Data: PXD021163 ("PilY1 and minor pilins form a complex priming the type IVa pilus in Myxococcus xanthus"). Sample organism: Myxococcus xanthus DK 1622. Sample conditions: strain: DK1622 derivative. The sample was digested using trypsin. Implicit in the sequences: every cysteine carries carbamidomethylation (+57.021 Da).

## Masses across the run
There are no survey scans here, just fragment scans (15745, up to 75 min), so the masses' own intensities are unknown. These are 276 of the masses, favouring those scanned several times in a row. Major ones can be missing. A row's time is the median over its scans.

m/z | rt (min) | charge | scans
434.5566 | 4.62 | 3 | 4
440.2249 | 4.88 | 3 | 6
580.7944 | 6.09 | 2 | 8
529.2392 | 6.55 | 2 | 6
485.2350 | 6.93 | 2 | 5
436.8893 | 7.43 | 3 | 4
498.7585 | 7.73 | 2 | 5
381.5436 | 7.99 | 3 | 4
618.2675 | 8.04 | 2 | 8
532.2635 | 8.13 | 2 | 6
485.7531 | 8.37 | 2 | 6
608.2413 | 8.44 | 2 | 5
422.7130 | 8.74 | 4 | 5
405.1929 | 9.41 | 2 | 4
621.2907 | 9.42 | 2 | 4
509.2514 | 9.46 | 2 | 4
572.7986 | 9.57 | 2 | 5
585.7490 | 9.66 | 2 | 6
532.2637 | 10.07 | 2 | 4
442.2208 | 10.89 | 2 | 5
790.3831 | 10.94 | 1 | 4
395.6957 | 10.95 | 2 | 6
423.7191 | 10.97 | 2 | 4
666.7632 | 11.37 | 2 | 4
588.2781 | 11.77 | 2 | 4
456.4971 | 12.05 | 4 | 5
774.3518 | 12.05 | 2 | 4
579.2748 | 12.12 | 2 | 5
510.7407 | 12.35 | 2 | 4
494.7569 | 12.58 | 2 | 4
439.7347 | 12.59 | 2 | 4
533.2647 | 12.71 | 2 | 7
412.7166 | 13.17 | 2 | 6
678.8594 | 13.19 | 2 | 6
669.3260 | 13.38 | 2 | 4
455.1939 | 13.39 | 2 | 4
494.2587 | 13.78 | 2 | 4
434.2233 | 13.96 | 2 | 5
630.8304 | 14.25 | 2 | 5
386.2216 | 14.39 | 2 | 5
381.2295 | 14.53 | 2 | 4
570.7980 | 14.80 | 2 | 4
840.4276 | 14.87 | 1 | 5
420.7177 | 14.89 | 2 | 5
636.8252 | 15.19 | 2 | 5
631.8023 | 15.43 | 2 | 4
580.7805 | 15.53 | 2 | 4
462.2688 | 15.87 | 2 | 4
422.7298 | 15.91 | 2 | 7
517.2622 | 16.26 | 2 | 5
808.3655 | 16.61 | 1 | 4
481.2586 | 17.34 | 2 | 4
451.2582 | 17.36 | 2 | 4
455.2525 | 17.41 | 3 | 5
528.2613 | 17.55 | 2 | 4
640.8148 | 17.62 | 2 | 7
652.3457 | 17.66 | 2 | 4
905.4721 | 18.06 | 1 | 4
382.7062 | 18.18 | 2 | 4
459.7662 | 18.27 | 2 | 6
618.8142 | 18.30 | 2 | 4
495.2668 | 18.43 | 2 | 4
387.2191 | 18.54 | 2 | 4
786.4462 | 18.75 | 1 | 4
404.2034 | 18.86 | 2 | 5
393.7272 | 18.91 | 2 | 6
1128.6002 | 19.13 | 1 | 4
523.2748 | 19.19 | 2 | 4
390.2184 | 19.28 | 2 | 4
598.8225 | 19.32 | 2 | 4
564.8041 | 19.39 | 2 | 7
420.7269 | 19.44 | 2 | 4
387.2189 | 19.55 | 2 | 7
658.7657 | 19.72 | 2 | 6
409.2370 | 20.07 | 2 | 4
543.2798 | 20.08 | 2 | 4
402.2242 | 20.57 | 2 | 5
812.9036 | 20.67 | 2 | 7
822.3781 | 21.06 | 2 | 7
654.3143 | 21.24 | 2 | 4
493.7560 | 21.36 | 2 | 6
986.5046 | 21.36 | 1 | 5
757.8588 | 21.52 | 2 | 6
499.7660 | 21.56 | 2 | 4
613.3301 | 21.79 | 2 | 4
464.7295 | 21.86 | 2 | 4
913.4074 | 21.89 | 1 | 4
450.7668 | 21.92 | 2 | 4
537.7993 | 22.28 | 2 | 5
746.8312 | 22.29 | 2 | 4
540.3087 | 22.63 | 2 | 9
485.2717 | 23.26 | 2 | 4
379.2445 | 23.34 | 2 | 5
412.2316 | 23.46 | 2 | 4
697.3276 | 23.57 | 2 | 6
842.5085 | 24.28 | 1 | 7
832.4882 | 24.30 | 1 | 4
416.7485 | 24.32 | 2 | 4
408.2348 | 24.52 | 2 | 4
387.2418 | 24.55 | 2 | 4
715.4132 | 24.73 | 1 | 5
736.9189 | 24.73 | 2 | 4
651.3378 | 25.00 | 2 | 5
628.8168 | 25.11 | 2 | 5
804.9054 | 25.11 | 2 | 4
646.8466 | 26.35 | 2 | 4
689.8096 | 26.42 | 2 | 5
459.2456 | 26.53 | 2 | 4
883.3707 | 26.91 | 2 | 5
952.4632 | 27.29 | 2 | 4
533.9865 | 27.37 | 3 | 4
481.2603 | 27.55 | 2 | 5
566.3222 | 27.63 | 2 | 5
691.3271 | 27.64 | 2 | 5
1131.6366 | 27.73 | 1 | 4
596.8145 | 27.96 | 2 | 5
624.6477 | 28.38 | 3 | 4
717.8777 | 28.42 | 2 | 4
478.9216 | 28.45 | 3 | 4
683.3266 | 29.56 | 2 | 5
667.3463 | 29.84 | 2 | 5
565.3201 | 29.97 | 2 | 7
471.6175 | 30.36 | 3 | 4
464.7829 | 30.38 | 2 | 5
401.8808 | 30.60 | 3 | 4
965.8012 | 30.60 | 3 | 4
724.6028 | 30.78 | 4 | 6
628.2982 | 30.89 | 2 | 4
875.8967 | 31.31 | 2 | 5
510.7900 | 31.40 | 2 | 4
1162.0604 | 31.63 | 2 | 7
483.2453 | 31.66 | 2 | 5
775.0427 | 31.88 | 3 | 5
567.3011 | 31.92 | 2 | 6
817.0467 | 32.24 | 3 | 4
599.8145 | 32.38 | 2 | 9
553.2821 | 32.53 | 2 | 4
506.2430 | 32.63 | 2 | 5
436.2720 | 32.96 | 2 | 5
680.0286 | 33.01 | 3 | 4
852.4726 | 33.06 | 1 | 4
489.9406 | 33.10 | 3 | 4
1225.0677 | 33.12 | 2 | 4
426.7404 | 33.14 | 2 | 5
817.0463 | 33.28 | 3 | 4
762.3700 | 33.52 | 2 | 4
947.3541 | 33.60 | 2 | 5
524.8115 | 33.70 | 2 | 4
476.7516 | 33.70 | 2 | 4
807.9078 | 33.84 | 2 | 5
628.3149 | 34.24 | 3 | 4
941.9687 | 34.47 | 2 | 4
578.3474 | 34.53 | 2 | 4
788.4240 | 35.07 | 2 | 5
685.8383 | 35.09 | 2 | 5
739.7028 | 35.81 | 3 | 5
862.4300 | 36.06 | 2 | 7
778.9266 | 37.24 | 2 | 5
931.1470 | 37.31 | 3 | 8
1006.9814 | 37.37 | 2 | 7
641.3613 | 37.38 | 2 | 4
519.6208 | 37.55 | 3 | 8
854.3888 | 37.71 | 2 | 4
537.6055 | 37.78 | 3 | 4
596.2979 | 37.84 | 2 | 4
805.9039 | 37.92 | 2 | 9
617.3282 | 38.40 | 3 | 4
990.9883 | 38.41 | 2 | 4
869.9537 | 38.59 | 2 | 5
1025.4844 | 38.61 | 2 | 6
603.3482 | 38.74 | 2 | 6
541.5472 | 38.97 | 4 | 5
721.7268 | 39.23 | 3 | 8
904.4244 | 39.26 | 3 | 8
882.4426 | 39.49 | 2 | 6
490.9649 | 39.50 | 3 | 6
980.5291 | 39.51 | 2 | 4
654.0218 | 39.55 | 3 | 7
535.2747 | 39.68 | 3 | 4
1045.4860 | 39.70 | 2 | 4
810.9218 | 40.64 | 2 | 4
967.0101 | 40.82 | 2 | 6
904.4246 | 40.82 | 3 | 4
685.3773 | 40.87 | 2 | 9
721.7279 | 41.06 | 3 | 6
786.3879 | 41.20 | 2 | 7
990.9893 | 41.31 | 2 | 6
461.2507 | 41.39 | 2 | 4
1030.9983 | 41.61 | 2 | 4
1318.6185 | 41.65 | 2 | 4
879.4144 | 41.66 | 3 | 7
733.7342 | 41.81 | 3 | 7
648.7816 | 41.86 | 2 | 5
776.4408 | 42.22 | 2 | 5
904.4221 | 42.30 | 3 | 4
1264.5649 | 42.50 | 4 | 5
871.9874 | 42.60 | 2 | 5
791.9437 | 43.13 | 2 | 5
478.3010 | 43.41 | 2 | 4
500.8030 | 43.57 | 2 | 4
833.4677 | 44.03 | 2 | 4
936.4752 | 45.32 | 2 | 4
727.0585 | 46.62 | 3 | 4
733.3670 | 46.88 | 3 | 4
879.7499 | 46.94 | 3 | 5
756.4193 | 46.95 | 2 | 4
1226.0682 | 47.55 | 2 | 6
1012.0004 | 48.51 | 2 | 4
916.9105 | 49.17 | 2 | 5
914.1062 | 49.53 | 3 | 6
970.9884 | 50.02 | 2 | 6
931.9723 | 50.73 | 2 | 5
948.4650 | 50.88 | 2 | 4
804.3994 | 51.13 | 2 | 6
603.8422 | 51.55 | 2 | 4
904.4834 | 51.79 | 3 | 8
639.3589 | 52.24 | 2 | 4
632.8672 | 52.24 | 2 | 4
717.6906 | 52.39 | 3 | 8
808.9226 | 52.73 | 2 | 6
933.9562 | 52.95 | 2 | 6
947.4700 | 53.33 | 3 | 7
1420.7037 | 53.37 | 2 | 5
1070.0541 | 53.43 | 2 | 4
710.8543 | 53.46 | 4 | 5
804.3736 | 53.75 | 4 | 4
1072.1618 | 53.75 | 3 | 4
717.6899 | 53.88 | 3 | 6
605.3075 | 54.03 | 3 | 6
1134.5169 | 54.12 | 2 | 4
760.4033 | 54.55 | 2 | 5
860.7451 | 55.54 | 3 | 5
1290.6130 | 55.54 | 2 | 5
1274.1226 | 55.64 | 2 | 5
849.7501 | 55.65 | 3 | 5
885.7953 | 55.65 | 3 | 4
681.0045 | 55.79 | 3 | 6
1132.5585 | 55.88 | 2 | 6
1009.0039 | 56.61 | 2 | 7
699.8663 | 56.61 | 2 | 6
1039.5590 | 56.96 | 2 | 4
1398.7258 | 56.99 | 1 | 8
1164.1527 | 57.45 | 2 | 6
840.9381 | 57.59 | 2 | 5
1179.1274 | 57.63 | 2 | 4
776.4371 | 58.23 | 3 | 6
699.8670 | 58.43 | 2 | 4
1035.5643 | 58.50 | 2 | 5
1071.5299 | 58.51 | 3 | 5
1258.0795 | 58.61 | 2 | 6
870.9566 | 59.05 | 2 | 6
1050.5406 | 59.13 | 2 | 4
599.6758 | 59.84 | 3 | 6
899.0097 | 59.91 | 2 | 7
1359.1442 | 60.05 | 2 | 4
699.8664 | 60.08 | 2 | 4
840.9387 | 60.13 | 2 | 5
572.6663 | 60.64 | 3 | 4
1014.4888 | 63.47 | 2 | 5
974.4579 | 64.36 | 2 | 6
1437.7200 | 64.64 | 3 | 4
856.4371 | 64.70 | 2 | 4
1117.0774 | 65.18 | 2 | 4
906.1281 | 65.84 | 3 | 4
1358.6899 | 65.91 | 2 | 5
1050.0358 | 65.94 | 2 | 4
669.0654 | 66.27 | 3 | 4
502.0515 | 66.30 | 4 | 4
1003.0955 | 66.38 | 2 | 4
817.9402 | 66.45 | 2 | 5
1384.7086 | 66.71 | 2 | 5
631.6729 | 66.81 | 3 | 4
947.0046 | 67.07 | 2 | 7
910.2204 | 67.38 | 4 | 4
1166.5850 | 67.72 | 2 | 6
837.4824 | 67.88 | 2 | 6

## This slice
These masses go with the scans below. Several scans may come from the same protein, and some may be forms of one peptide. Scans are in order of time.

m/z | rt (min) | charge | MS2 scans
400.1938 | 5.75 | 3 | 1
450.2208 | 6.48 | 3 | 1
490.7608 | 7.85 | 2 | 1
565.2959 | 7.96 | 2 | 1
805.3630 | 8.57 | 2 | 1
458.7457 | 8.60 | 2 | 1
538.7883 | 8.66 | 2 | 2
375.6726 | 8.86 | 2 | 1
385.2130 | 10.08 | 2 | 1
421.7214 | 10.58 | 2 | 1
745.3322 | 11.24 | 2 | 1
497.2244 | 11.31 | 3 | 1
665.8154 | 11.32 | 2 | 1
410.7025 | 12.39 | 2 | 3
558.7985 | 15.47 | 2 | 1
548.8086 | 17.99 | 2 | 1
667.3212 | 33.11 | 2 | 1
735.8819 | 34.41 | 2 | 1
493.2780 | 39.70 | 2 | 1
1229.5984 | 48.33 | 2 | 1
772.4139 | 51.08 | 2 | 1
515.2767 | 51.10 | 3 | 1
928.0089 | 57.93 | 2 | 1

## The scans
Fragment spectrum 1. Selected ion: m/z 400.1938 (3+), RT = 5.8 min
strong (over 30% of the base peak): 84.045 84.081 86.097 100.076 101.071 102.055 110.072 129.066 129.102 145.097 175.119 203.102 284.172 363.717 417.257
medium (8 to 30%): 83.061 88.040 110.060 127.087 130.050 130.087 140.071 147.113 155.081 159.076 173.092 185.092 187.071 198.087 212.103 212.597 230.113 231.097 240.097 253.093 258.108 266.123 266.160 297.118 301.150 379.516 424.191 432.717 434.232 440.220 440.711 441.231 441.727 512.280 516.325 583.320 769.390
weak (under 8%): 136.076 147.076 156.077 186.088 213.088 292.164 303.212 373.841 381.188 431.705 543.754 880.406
Possible identities:
1. ATEQGEALDHK, probability 0.99
Fragment ions:
mz,ion
84.045,imm. E-H2O
84.081,imm. K-NH3
86.097,imm. L/I
88.040,imm. D
101.071,imm. Q
102.055,imm. E
110.072,imm. H
129.102,y1-H2O
130.087,y1-NH3
145.097,a2
147.113,y1
155.081,b2-H2O
173.092,b2
240.097,GEA-H2O internal
258.108,GEA internal
266.160,y2-H2O
284.172,y2
292.164,y5(2+)
381.188,y3-H2O
440.220,y8-H2O(2+)
440.711,y8-NH3(2+)
512.280,y4
583.320,y5
769.390,y7
880.406,y8-NH3

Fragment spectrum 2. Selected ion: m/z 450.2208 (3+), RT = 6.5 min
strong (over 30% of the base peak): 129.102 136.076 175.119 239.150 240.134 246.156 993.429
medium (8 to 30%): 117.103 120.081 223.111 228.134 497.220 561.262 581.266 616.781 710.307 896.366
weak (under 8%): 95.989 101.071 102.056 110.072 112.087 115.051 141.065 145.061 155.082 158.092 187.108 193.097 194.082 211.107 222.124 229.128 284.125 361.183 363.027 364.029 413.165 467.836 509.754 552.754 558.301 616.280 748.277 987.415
Possible identities:
1. VQKPGEEGYDAR, probability 0.99
Fragment ions:
mz,ion
101.071,imm. Q
102.056,imm. E
112.087,imm. R-NH3
136.076,imm. Y
155.082,PG internal
158.092,y1-NH3
175.119,y1
211.107,b2-NH3
228.134,b2
229.128,y2-NH3
246.156,y2
284.125,PGE internal
361.183,y3
413.165,PGEE internal
497.220,y9(2+)
552.754,y10-NH3(2+)
561.262,y10(2+)
581.266,y5
616.280,y11-H2O(2+)
616.781,y11-NH3(2+)
710.307,y6
896.366,y8
993.429,y9

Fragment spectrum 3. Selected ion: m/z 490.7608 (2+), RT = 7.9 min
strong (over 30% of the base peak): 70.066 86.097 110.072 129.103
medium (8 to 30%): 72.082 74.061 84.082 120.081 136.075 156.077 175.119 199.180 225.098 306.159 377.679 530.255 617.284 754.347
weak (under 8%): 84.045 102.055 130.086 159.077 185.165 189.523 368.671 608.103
Possible identities:
1. LLHSPEER, probability 0.98
Fragment ions:
mz,ion
70.066,imm. P
84.045,imm. E-H2O
86.097,imm. L/I
102.055,imm. E
110.072,imm. H
175.119,y1
199.180,a2
225.098,HS internal
368.671,y6-H2O(2+)
377.679,y6(2+)
530.255,y4
617.284,y5
754.347,y6

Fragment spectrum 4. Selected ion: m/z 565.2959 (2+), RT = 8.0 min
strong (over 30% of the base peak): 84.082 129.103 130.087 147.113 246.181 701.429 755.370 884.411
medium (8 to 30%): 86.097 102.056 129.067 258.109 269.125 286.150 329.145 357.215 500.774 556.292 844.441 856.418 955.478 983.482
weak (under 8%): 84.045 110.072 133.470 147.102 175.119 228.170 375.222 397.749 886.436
Possible identities:
1. ERPTVGDEVK, probability 0.99
Fragment ions:
mz,ion
84.045,imm. E-H2O
84.082,imm. K-NH3
102.056,a1
129.103,y1-H2O
130.087,y1-NH3
147.113,y1
228.170,y2-H2O
246.181,y2
269.125,b2-NH3
286.150,b2
357.215,y3-H2O
375.222,y3
500.774,y9(2+)
556.292,precursor-H2O(2+)
755.370,b7
844.441,y8
856.418,a8
884.411,b8
955.478,a9
983.482,b9

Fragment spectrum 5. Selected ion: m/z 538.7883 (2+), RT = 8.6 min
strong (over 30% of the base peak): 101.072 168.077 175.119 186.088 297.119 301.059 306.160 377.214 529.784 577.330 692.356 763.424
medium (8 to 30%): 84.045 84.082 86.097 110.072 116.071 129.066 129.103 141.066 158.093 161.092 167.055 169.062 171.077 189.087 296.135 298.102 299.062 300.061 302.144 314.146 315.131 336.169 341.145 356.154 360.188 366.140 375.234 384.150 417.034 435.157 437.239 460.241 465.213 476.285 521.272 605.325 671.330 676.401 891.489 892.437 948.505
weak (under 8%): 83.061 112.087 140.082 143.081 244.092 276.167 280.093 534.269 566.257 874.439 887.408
Possible identities:
1. QGQSVTVTTR, probability 0.99
Fragment ions:
mz,ion
84.045,imm. Q-NH3
101.072,a1
112.087,imm. R-NH3
158.093,a2
168.077,b2-H2O
169.062,b2-NH3
175.119,y1
186.088,b2
276.167,y2
296.135,b3-H2O
297.119,b3-NH3
314.146,b3
360.188,y3-NH3
377.214,y3
384.150,b4-NH3
437.239,y8-H2O(2+)
476.285,y4
529.784,precursor-H2O(2+)
577.330,y5
676.401,y6
763.424,y7
891.489,y8
948.505,y9

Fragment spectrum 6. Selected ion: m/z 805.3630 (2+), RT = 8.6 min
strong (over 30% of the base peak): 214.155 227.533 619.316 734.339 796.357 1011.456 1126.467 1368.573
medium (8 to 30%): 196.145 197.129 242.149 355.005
Possible identities:
1. QLNQDNYDSQQTR, probability 0.90
Fragment ions:
mz,ion
214.155,a2
242.149,b2
619.316,y5
734.339,y6
796.357,precursor-H2O(2+)
1011.456,y8
1126.467,y9
1368.573,y11

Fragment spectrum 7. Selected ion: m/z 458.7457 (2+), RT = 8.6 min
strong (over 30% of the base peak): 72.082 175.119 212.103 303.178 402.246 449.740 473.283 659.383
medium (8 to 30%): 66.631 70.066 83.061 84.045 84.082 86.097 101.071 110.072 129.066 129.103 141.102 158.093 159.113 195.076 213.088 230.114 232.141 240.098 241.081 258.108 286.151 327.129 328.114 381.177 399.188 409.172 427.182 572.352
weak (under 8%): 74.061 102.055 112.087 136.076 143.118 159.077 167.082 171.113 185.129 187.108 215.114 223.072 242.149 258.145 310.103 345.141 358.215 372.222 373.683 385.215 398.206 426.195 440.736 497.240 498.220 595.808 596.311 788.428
Possible identities:
1. QESVAVAGR, probability 0.99
Fragment ions:
mz,ion
72.082,imm. V
84.045,imm. E-H2O
101.071,a1
102.055,imm. E
112.087,imm. R-NH3
129.066,AG internal
143.118,VA-CO internal
158.093,y1-NH3
159.113,SV-CO internal
171.113,VA internal
175.119,y1
187.108,SV internal
215.114,y2-NH3
230.114,a2
232.141,y2
240.098,b2-H2O
241.081,b2-NH3
242.149,AVA internal
258.108,b2
258.145,SVA internal
286.151,y3-NH3
303.178,y3
327.129,b3-H2O
328.114,b3-NH3
345.141,b3
402.246,y4
426.195,b4-H2O
427.182,b4-NH3
449.740,precursor-H2O(2+)
473.283,y5
497.240,b5-H2O
498.220,b5-NH3
572.352,y6
659.383,y7
788.428,y8

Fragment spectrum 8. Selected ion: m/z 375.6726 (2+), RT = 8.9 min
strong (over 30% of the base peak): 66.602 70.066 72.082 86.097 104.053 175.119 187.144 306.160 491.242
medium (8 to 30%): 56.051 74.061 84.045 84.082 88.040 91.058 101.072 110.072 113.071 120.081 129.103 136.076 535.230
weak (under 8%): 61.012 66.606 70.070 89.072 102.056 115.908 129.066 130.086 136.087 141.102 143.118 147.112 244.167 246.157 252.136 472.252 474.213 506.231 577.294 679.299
Possible identities:
1. AGMNMAR, probability 0.98
Fragment ions:
mz,ion
101.072,a2
104.053,imm. M
129.066,b2
175.119,y1
246.157,y2
474.213,y4-NH3
491.242,y4
679.299,y6

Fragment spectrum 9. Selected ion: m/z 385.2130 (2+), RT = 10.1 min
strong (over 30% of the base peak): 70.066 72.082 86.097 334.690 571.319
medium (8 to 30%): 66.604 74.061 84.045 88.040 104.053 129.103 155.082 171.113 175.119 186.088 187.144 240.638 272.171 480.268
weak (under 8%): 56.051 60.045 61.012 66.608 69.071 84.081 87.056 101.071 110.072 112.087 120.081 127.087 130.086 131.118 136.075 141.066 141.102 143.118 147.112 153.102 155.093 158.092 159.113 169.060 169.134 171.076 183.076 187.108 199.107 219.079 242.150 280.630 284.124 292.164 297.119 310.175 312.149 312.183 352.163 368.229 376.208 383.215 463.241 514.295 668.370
Possible identities:
1. TPGEPLR, probability 0.95
Fragment ions:
mz,ion
70.066,imm. P
74.061,a1
84.045,imm. E-H2O
86.097,imm. L/I
112.087,imm. R-NH3
127.087,PG-CO internal
155.082,PG internal
158.092,y1-NH3
171.113,a2
175.119,y1
199.107,b2
284.124,PGE internal
334.690,y6(2+)
368.229,y3-NH3
376.208,precursor-H2O(2+)
514.295,y4
571.319,y5
668.370,y6

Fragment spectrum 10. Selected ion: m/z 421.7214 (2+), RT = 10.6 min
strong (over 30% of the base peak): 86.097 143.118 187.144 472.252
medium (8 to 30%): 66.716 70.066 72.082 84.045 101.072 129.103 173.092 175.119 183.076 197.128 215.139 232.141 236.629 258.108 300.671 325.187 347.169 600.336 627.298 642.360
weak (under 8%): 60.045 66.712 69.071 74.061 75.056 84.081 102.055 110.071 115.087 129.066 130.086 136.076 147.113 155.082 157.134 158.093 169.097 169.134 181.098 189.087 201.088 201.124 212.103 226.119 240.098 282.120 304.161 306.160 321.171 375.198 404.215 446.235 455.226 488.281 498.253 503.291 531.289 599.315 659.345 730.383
Possible identities:
1. EAGIPAER, probability 0.99
Fragment ions:
mz,ion
70.066,imm. P
84.045,imm. E-H2O
86.097,imm. L/I
101.072,AG-CO internal
102.055,a1
129.066,AG internal
158.093,y1-NH3
169.097,PA internal
173.092,a2
175.119,y1
183.076,b2-H2O
201.088,b2
236.629,y4(2+)
240.098,b3-H2O
258.108,b3
304.161,y2
375.198,y3
455.226,y4-NH3
472.252,y4
642.360,y6

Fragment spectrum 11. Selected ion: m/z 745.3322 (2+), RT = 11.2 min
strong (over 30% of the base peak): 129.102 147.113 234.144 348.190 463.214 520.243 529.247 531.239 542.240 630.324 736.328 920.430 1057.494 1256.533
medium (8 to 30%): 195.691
Possible identities:
1. MSVDHTNIEDNSK, probability 0.99
Fragment ions:
mz,ion
129.102,y1-H2O
147.113,y1
234.144,y2
348.190,y3
463.214,y4
520.243,y9-H2O(2+)
529.247,y9(2+)
736.328,precursor-H2O(2+)
920.430,y8
1057.494,y9
1256.533,b11

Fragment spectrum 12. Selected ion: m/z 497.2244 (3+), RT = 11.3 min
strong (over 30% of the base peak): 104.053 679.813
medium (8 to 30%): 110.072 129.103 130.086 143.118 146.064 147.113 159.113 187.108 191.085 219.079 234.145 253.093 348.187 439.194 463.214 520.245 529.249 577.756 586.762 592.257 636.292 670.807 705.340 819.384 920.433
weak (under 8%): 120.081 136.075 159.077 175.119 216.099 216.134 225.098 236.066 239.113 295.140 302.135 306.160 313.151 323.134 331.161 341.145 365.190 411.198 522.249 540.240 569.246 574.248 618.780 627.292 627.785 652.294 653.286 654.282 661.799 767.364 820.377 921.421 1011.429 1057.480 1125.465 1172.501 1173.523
Same neutral mass as scan 11, at another charge and at about the same time. The peaks in common include scan 11's y1, y2, y3, y4, y8 and y9(2+).
Possible identities:
1. MSVDHTNIEDNSK, probability 0.99
Fragment ions:
mz,ion
104.053,imm. M
110.072,imm. H
129.103,y1-H2O
130.086,y1-NH3
147.113,y1
159.113,SV-CO internal
187.108,SV internal
191.085,a2
216.099,TN internal
216.134,y2-H2O
219.079,b2
225.098,DH-CO internal
234.145,y2
239.113,HT internal
253.093,DH internal
302.135,SVD internal
331.161,y3-NH3
348.187,y3
439.194,SVDH internal
463.214,y4
520.245,y9-H2O(2+)
529.249,y9(2+)
574.248,y5-H2O
577.756,y10-H2O(2+)
586.762,y10(2+)
592.257,y5
627.292,y11-H2O(2+)
627.785,y11-NH3(2+)
636.292,y11(2+)
670.807,y12-H2O(2+)
679.813,y12(2+)
705.340,y6
819.384,y7
920.433,y8

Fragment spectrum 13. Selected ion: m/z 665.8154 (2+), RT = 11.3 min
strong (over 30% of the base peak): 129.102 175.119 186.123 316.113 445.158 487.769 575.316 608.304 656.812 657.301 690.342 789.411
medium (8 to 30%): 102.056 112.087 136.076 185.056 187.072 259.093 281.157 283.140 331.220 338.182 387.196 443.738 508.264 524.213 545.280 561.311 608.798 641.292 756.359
Possible identities:
1. DAEELPDTERR, probability 0.99
Fragment ions:
mz,ion
102.056,imm. E
112.087,imm. R-NH3
175.119,y1
187.072,b2
259.093,EE internal
316.113,b3
331.220,y2
387.196,y6(2+)
443.738,y7(2+)
445.158,b4
508.264,y8(2+)
561.311,y4
608.304,y10(2+)
656.812,precursor-H2O(2+)
657.301,precursor-NH3(2+)
756.359,y6-NH3

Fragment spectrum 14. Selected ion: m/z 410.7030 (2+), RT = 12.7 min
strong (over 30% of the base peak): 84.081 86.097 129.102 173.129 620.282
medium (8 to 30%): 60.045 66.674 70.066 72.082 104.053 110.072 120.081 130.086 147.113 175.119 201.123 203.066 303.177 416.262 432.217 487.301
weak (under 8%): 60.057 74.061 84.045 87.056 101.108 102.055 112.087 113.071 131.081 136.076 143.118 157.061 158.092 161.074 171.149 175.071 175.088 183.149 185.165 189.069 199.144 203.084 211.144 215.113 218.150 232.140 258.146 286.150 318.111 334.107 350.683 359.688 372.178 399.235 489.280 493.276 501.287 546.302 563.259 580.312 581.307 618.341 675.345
Possible identities:
1. SLGMEAGR, probability 0.75
2. SDMAIAGR, probability 0.15
The fragments do not clearly separate these candidates.
Fragment ions (best match):
mz,ion
60.045,a1
84.045,imm. E-H2O
86.097,imm. L/I
102.055,imm. E
104.053,imm. M
112.087,imm. R-NH3
158.092,y1-NH3
161.074,GM-CO internal
173.129,a2
175.119,y1
189.069,GM internal
201.123,b2
215.113,y2-NH3
232.140,y2
258.146,b3
286.150,y3-NH3
303.177,y3
318.111,GME internal
432.217,y4
563.259,y5
620.282,y6

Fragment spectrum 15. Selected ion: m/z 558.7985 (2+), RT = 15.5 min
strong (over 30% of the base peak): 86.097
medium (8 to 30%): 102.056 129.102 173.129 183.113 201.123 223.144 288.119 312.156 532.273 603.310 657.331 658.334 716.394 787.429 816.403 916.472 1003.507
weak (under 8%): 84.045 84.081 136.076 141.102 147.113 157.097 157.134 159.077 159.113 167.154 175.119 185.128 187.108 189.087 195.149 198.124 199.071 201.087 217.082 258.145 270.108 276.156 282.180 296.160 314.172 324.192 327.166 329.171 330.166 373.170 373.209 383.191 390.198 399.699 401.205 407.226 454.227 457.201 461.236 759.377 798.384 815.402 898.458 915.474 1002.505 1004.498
Possible identities:
1. ISEALAAANEK, probability 0.99
Fragment ions:
mz,ion
84.045,imm. E-H2O
84.081,imm. K-NH3
86.097,imm. L/I
102.056,imm. E
129.102,y1-H2O
147.113,y1
157.134,AL-CO internal
173.129,a2
183.113,b2-H2O
185.128,AL internal
189.087,SE-CO internal
199.071,SE-H2O internal
201.087,EA internal
201.123,b2
217.082,SE internal
258.145,y2-H2O
270.108,SEA-H2O internal
276.156,y2
288.119,SEA internal
296.160,EAL-H2O internal
312.156,b3-H2O
314.172,EAL internal
330.166,b3
373.170,y3-NH3
373.209,a4
383.191,b4-H2O
390.198,y3
401.205,b4
461.236,y4
532.273,y5
603.310,y6
716.394,y7
787.429,y8
898.458,y9-H2O
916.472,y9
1003.507,y10

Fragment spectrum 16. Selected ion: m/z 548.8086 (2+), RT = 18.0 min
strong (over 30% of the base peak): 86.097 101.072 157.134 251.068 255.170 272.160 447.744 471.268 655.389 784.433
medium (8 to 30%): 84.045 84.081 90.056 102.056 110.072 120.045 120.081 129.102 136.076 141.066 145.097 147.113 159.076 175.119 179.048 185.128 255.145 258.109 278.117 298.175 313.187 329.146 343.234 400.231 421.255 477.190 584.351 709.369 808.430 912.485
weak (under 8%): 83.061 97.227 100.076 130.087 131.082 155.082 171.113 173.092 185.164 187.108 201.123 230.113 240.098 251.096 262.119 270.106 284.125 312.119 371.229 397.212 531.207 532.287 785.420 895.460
Possible identities:
1. AIQEAIAQPR, probability 0.99
Fragment ions:
mz,ion
84.045,imm. E-H2O
86.097,imm. L/I
101.072,imm. Q
102.056,imm. E
157.134,a2
175.119,y1
185.128,b2
255.145,y2-NH3
313.187,b3
329.146,QEA internal
400.231,y3
447.744,y8-H2O(2+)
471.268,y4
584.351,y5
655.389,y6
784.433,y7
895.460,y8-NH3
912.485,y8

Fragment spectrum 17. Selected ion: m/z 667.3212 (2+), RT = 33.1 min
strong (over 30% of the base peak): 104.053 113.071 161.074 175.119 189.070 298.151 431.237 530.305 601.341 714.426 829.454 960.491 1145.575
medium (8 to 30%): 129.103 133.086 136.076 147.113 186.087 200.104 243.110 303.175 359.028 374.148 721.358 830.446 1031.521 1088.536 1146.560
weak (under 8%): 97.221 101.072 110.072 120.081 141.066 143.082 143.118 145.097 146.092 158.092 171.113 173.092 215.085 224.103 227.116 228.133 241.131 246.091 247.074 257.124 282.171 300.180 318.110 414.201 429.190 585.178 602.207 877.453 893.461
Possible identities:
1. GMGGAMDLAVGAQR, probability 0.99
Fragment ions:
mz,ion
101.072,imm. Q
104.053,imm. M
143.118,AV-CO internal
158.092,y1-NH3
161.074,a2
171.113,AV internal
175.119,y1
186.087,GGA internal
189.070,b2
200.104,AQ internal
228.133,AVG internal
246.091,b3
247.074,MD internal
257.124,GAQ internal
303.175,y2
318.110,AMD internal
374.148,b5
431.237,y4
530.305,y5
601.341,y6
602.207,b7-H2O
714.426,y7
829.454,y8
960.491,y9
1031.521,y10
1145.575,y12

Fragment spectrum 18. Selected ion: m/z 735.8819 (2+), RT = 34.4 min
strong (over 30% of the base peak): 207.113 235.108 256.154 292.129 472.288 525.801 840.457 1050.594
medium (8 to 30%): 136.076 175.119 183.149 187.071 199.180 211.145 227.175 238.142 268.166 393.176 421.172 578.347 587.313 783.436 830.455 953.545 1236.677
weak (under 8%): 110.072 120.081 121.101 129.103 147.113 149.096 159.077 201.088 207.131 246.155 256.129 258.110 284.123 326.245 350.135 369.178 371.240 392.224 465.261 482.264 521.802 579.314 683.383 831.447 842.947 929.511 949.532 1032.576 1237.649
Possible identities:
1. AYGEPLGPVDTPVR, probability 0.99
Fragment ions:
mz,ion
136.076,imm. Y
159.077,GE-CO internal
175.119,y1
183.149,PL-CO internal
187.071,GE internal
207.113,a2
211.145,PL internal
235.108,b2
268.166,PLG internal
284.123,GEP internal
292.129,b3
350.135,YGE internal
369.178,GPVD internal
371.240,y3
392.224,y7(2+)
393.176,a4
421.172,b4
472.288,y4
525.801,y10(2+)
579.314,PLGPVD internal
587.313,y5
783.436,y7
840.457,y8
953.545,y9
1032.576,y10-H2O
1050.594,y10

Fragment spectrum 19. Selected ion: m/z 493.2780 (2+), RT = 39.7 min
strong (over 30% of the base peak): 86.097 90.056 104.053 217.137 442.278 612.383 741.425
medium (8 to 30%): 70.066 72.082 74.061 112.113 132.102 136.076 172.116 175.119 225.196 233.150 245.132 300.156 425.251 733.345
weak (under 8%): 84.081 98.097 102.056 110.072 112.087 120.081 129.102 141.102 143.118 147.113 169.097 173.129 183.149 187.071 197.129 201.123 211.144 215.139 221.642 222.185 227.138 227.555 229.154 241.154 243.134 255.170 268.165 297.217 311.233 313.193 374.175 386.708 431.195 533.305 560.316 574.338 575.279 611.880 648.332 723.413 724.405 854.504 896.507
Possible identities:
1. MLEGIPLGR, probability 0.99
Fragment ions:
mz,ion
70.066,imm. P
86.097,imm. L/I
102.056,imm. E
104.053,imm. M
112.087,imm. R-NH3
175.119,y1
183.149,IP-CO internal
187.071,EG internal
211.144,IP internal
215.139,LE-CO internal
217.137,a2
221.642,y4(2+)
243.134,LE internal
245.132,b2
268.165,GIP internal
300.156,LEG internal
374.175,b3
425.251,y4-NH3
431.195,b4
442.278,y4
612.383,y6
723.413,y7-H2O
724.405,y7-NH3
741.425,y7
854.504,y8

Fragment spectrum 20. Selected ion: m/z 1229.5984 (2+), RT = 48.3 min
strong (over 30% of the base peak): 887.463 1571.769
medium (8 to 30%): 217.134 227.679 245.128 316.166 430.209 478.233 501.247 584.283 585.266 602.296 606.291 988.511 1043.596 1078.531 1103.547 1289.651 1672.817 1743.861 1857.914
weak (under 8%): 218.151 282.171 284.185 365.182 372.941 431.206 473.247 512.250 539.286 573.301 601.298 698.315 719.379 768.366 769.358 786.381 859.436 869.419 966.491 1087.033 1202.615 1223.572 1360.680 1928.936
Possible identities:
1. EGVPFANATPNASVDTPALQEMAK, probability 0.99
Fragment ions:
mz,ion
217.134,PF-CO internal
218.151,y2
245.128,PF internal
316.166,PFA internal
365.182,b4-H2O
430.209,PFAN internal
478.233,y4
501.247,PFANA internal
512.250,b5-H2O
539.286,PALQE internal
573.301,a6
601.298,b6
602.296,PFANAT internal
606.291,y5
698.315,b7-NH3
719.379,y6
768.366,b8-H2O
769.358,b8-NH3
786.381,b8
869.419,b9-H2O
887.463,y8
988.511,y9
1078.531,y21-NH3(2+)
1087.033,y21(2+)
1103.547,y10
1202.615,y11
1289.651,y12
1360.680,y13
1571.769,y15
1672.817,y16
1743.861,y17
1857.914,y18
1928.936,y19

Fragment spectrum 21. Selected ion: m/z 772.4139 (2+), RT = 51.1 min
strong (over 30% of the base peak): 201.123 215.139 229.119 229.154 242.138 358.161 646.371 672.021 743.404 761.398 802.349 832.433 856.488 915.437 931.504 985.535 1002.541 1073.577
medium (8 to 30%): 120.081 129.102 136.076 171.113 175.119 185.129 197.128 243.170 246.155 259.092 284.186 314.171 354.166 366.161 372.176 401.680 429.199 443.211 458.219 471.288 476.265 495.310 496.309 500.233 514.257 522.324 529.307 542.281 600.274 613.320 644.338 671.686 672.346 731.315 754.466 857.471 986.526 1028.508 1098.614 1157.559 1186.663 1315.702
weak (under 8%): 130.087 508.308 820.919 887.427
Possible identities:
1. VEEIAAVADGIMVAR, probability 0.99
Fragment ions:
mz,ion
171.113,AV internal
175.119,y1
185.129,IA internal
201.123,a2
229.119,b2
246.155,y2
259.092,EE internal
314.171,EIA internal
354.166,EEI-H2O internal
358.161,b3
372.176,EEI internal
443.211,EEIA internal
476.265,y4
542.281,b5
613.320,b6
646.371,y6
761.398,y7
832.433,y8
931.504,y9
1002.541,y10
1073.577,y11
1186.663,y12
1315.702,y13

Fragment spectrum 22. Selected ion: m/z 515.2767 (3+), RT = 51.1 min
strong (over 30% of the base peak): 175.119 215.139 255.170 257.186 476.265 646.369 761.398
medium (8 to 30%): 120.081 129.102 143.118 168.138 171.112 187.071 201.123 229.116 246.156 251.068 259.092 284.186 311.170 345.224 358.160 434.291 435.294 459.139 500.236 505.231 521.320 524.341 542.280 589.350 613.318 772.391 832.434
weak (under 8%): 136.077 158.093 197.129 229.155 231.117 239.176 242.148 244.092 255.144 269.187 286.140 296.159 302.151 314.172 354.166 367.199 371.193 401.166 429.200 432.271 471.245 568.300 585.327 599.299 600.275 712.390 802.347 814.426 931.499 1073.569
The same neutral mass as scan 21, at another charge and at about the same time. Shared peaks include scan 21's y1, y2, y4, y6, y7, y8, y9 and y11.
Possible identities:
1. VEEIAAVADGIMVAR, probability 0.99
Fragment ions:
mz,ion
143.118,AV-CO internal
158.093,y1-NH3
171.112,AV internal
175.119,y1
187.071,AD internal
201.123,a2
229.116,b2
231.117,MV internal
242.148,AAV internal
244.092,ADG internal
246.156,y2
259.092,EE internal
286.140,VAD internal
296.159,EIA-H2O internal
302.151,GIM internal
314.172,EIA internal
345.224,y3
358.160,b3
471.245,b4
476.265,y4
542.280,b5
585.327,y12-NH3(2+)
589.350,y5
613.318,b6
646.369,y6
712.390,b7
761.398,y7
814.426,y8-H2O
832.434,y8
931.499,y9
1073.569,y11

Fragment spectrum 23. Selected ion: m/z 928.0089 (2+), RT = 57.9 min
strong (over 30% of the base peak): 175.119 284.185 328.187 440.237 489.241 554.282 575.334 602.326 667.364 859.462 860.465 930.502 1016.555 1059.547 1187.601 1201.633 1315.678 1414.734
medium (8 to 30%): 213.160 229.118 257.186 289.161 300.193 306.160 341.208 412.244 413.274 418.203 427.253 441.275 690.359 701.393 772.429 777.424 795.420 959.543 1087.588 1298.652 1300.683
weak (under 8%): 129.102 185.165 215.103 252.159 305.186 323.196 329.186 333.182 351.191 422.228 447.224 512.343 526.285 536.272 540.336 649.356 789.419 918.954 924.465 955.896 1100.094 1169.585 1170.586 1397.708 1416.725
Possible identities:
1. LDVLVNNAGVAVDGLVMR, probability 0.99
Fragment ions:
mz,ion
175.119,y1
185.165,VL-CO internal
213.160,VL internal
215.103,DV internal
229.118,b2
300.193,a3
306.160,y2
328.187,b3
413.274,a4
427.253,DVLV internal
441.275,b4
512.343,a5
540.336,b5
575.334,y5
690.359,y6
789.419,y7
860.465,y8
959.543,y9
1016.555,y10
1087.588,y11
1201.633,y12
1298.652,y13-NH3
1315.678,y13
1397.708,y14-NH3
1414.734,y14

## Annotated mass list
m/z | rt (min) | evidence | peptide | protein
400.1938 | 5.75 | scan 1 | ATEQGEALDHK | ppc
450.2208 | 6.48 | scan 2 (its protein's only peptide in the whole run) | VQKPGEEGYDAR | Peptidase, U32 family (Q1D047) (rests on one peptide)
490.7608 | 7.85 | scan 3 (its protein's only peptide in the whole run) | LLHSPEER | Glycosyl transferase, group 1 (Q1D1J1) (rests on one peptide)
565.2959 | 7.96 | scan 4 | ERPTVGDEVK | ppc
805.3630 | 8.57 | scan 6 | QLNQDNYDSQQTR | topA
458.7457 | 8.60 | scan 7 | QESVAVAGR | Myo-inositol-1-phosphate synthase (Q1DF51)
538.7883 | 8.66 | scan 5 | QGQSVTVTTR | pyk
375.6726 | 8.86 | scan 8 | AGMNMAR | pyk
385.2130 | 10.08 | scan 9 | TPGEPLR | ppc
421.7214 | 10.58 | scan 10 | EAGIPAER | ppc
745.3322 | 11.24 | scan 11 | MSVDHTNIEDNSK | Lipoprotein (Q1D4R4)
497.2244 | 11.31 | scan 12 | MSVDHTNIEDNSK | Lipoprotein (Q1D4R4)
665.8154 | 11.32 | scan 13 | DAEELPDTERR | ppc
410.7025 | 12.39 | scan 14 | SLGMEAGR (uncertain) | Lipoprotein (Q1CVX8), if the peptide is right
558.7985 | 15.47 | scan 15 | ISEALAAANEK | Lipoprotein (Q1D4R4)
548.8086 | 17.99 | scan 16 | AIQEAIAQPR | topA
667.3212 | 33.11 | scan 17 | GMGGAMDLAVGAQR | 3-oxoacid CoA-transferase family, subunit B (Q1D5V2)
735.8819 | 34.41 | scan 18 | AYGEPLGPVDTPVR | ppc
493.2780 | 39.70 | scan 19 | MLEGIPLGR | fabG
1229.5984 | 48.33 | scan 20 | EGVPFANATPNASVDTPALQEMAK | Myo-inositol-1-phosphate synthase (Q1DF51)
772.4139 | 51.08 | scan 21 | VEEIAAVADGIMVAR | pyk
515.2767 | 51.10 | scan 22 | VEEIAAVADGIMVAR | pyk
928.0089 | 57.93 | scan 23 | LDVLVNNAGVAVDGLVMR | fabG

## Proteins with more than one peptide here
- Scans 1, 4, 9, 10, 13 and 18: 6 peptides of Phosphoenolpyruvate carboxylase (ppc, Q1D3N4). These scans cover residues 126-133, 206-215, 243-256, 322-332, 337-343 and 620-630 of its 889 residues.
- Scans 5, 8, 21 and 22: 3 peptides of Pyruvate kinase (pyk, Q1D6L5). These scans cover residues 26-32, 86-95 and 225-239 of its 466 residues.
- Scans 6 and 16: 2 peptides of DNA topoisomerase 1 (topA, Q1D812). These scans cover residues 576-598 of its 1242 residues.
- Scans 7 and 20: 2 peptides of Myo-inositol-1-phosphate synthase (MXAN_0452, Q1DF51). These scans cover residues 211-243 of its 444 residues.
- Scans 11, 12 and 15: 2 peptides of Lipoprotein (MXAN_4184, Q1D4R4). These scans cover residues 38-48 and 138-150 of its 158 residues.
- Scans 19 and 23: 2 peptides of 3-oxoacyl-[acyl-carrier-protein] reductase (fabG, Q1D341). These scans cover residues 86-103 and 206-214 of its 249 residues.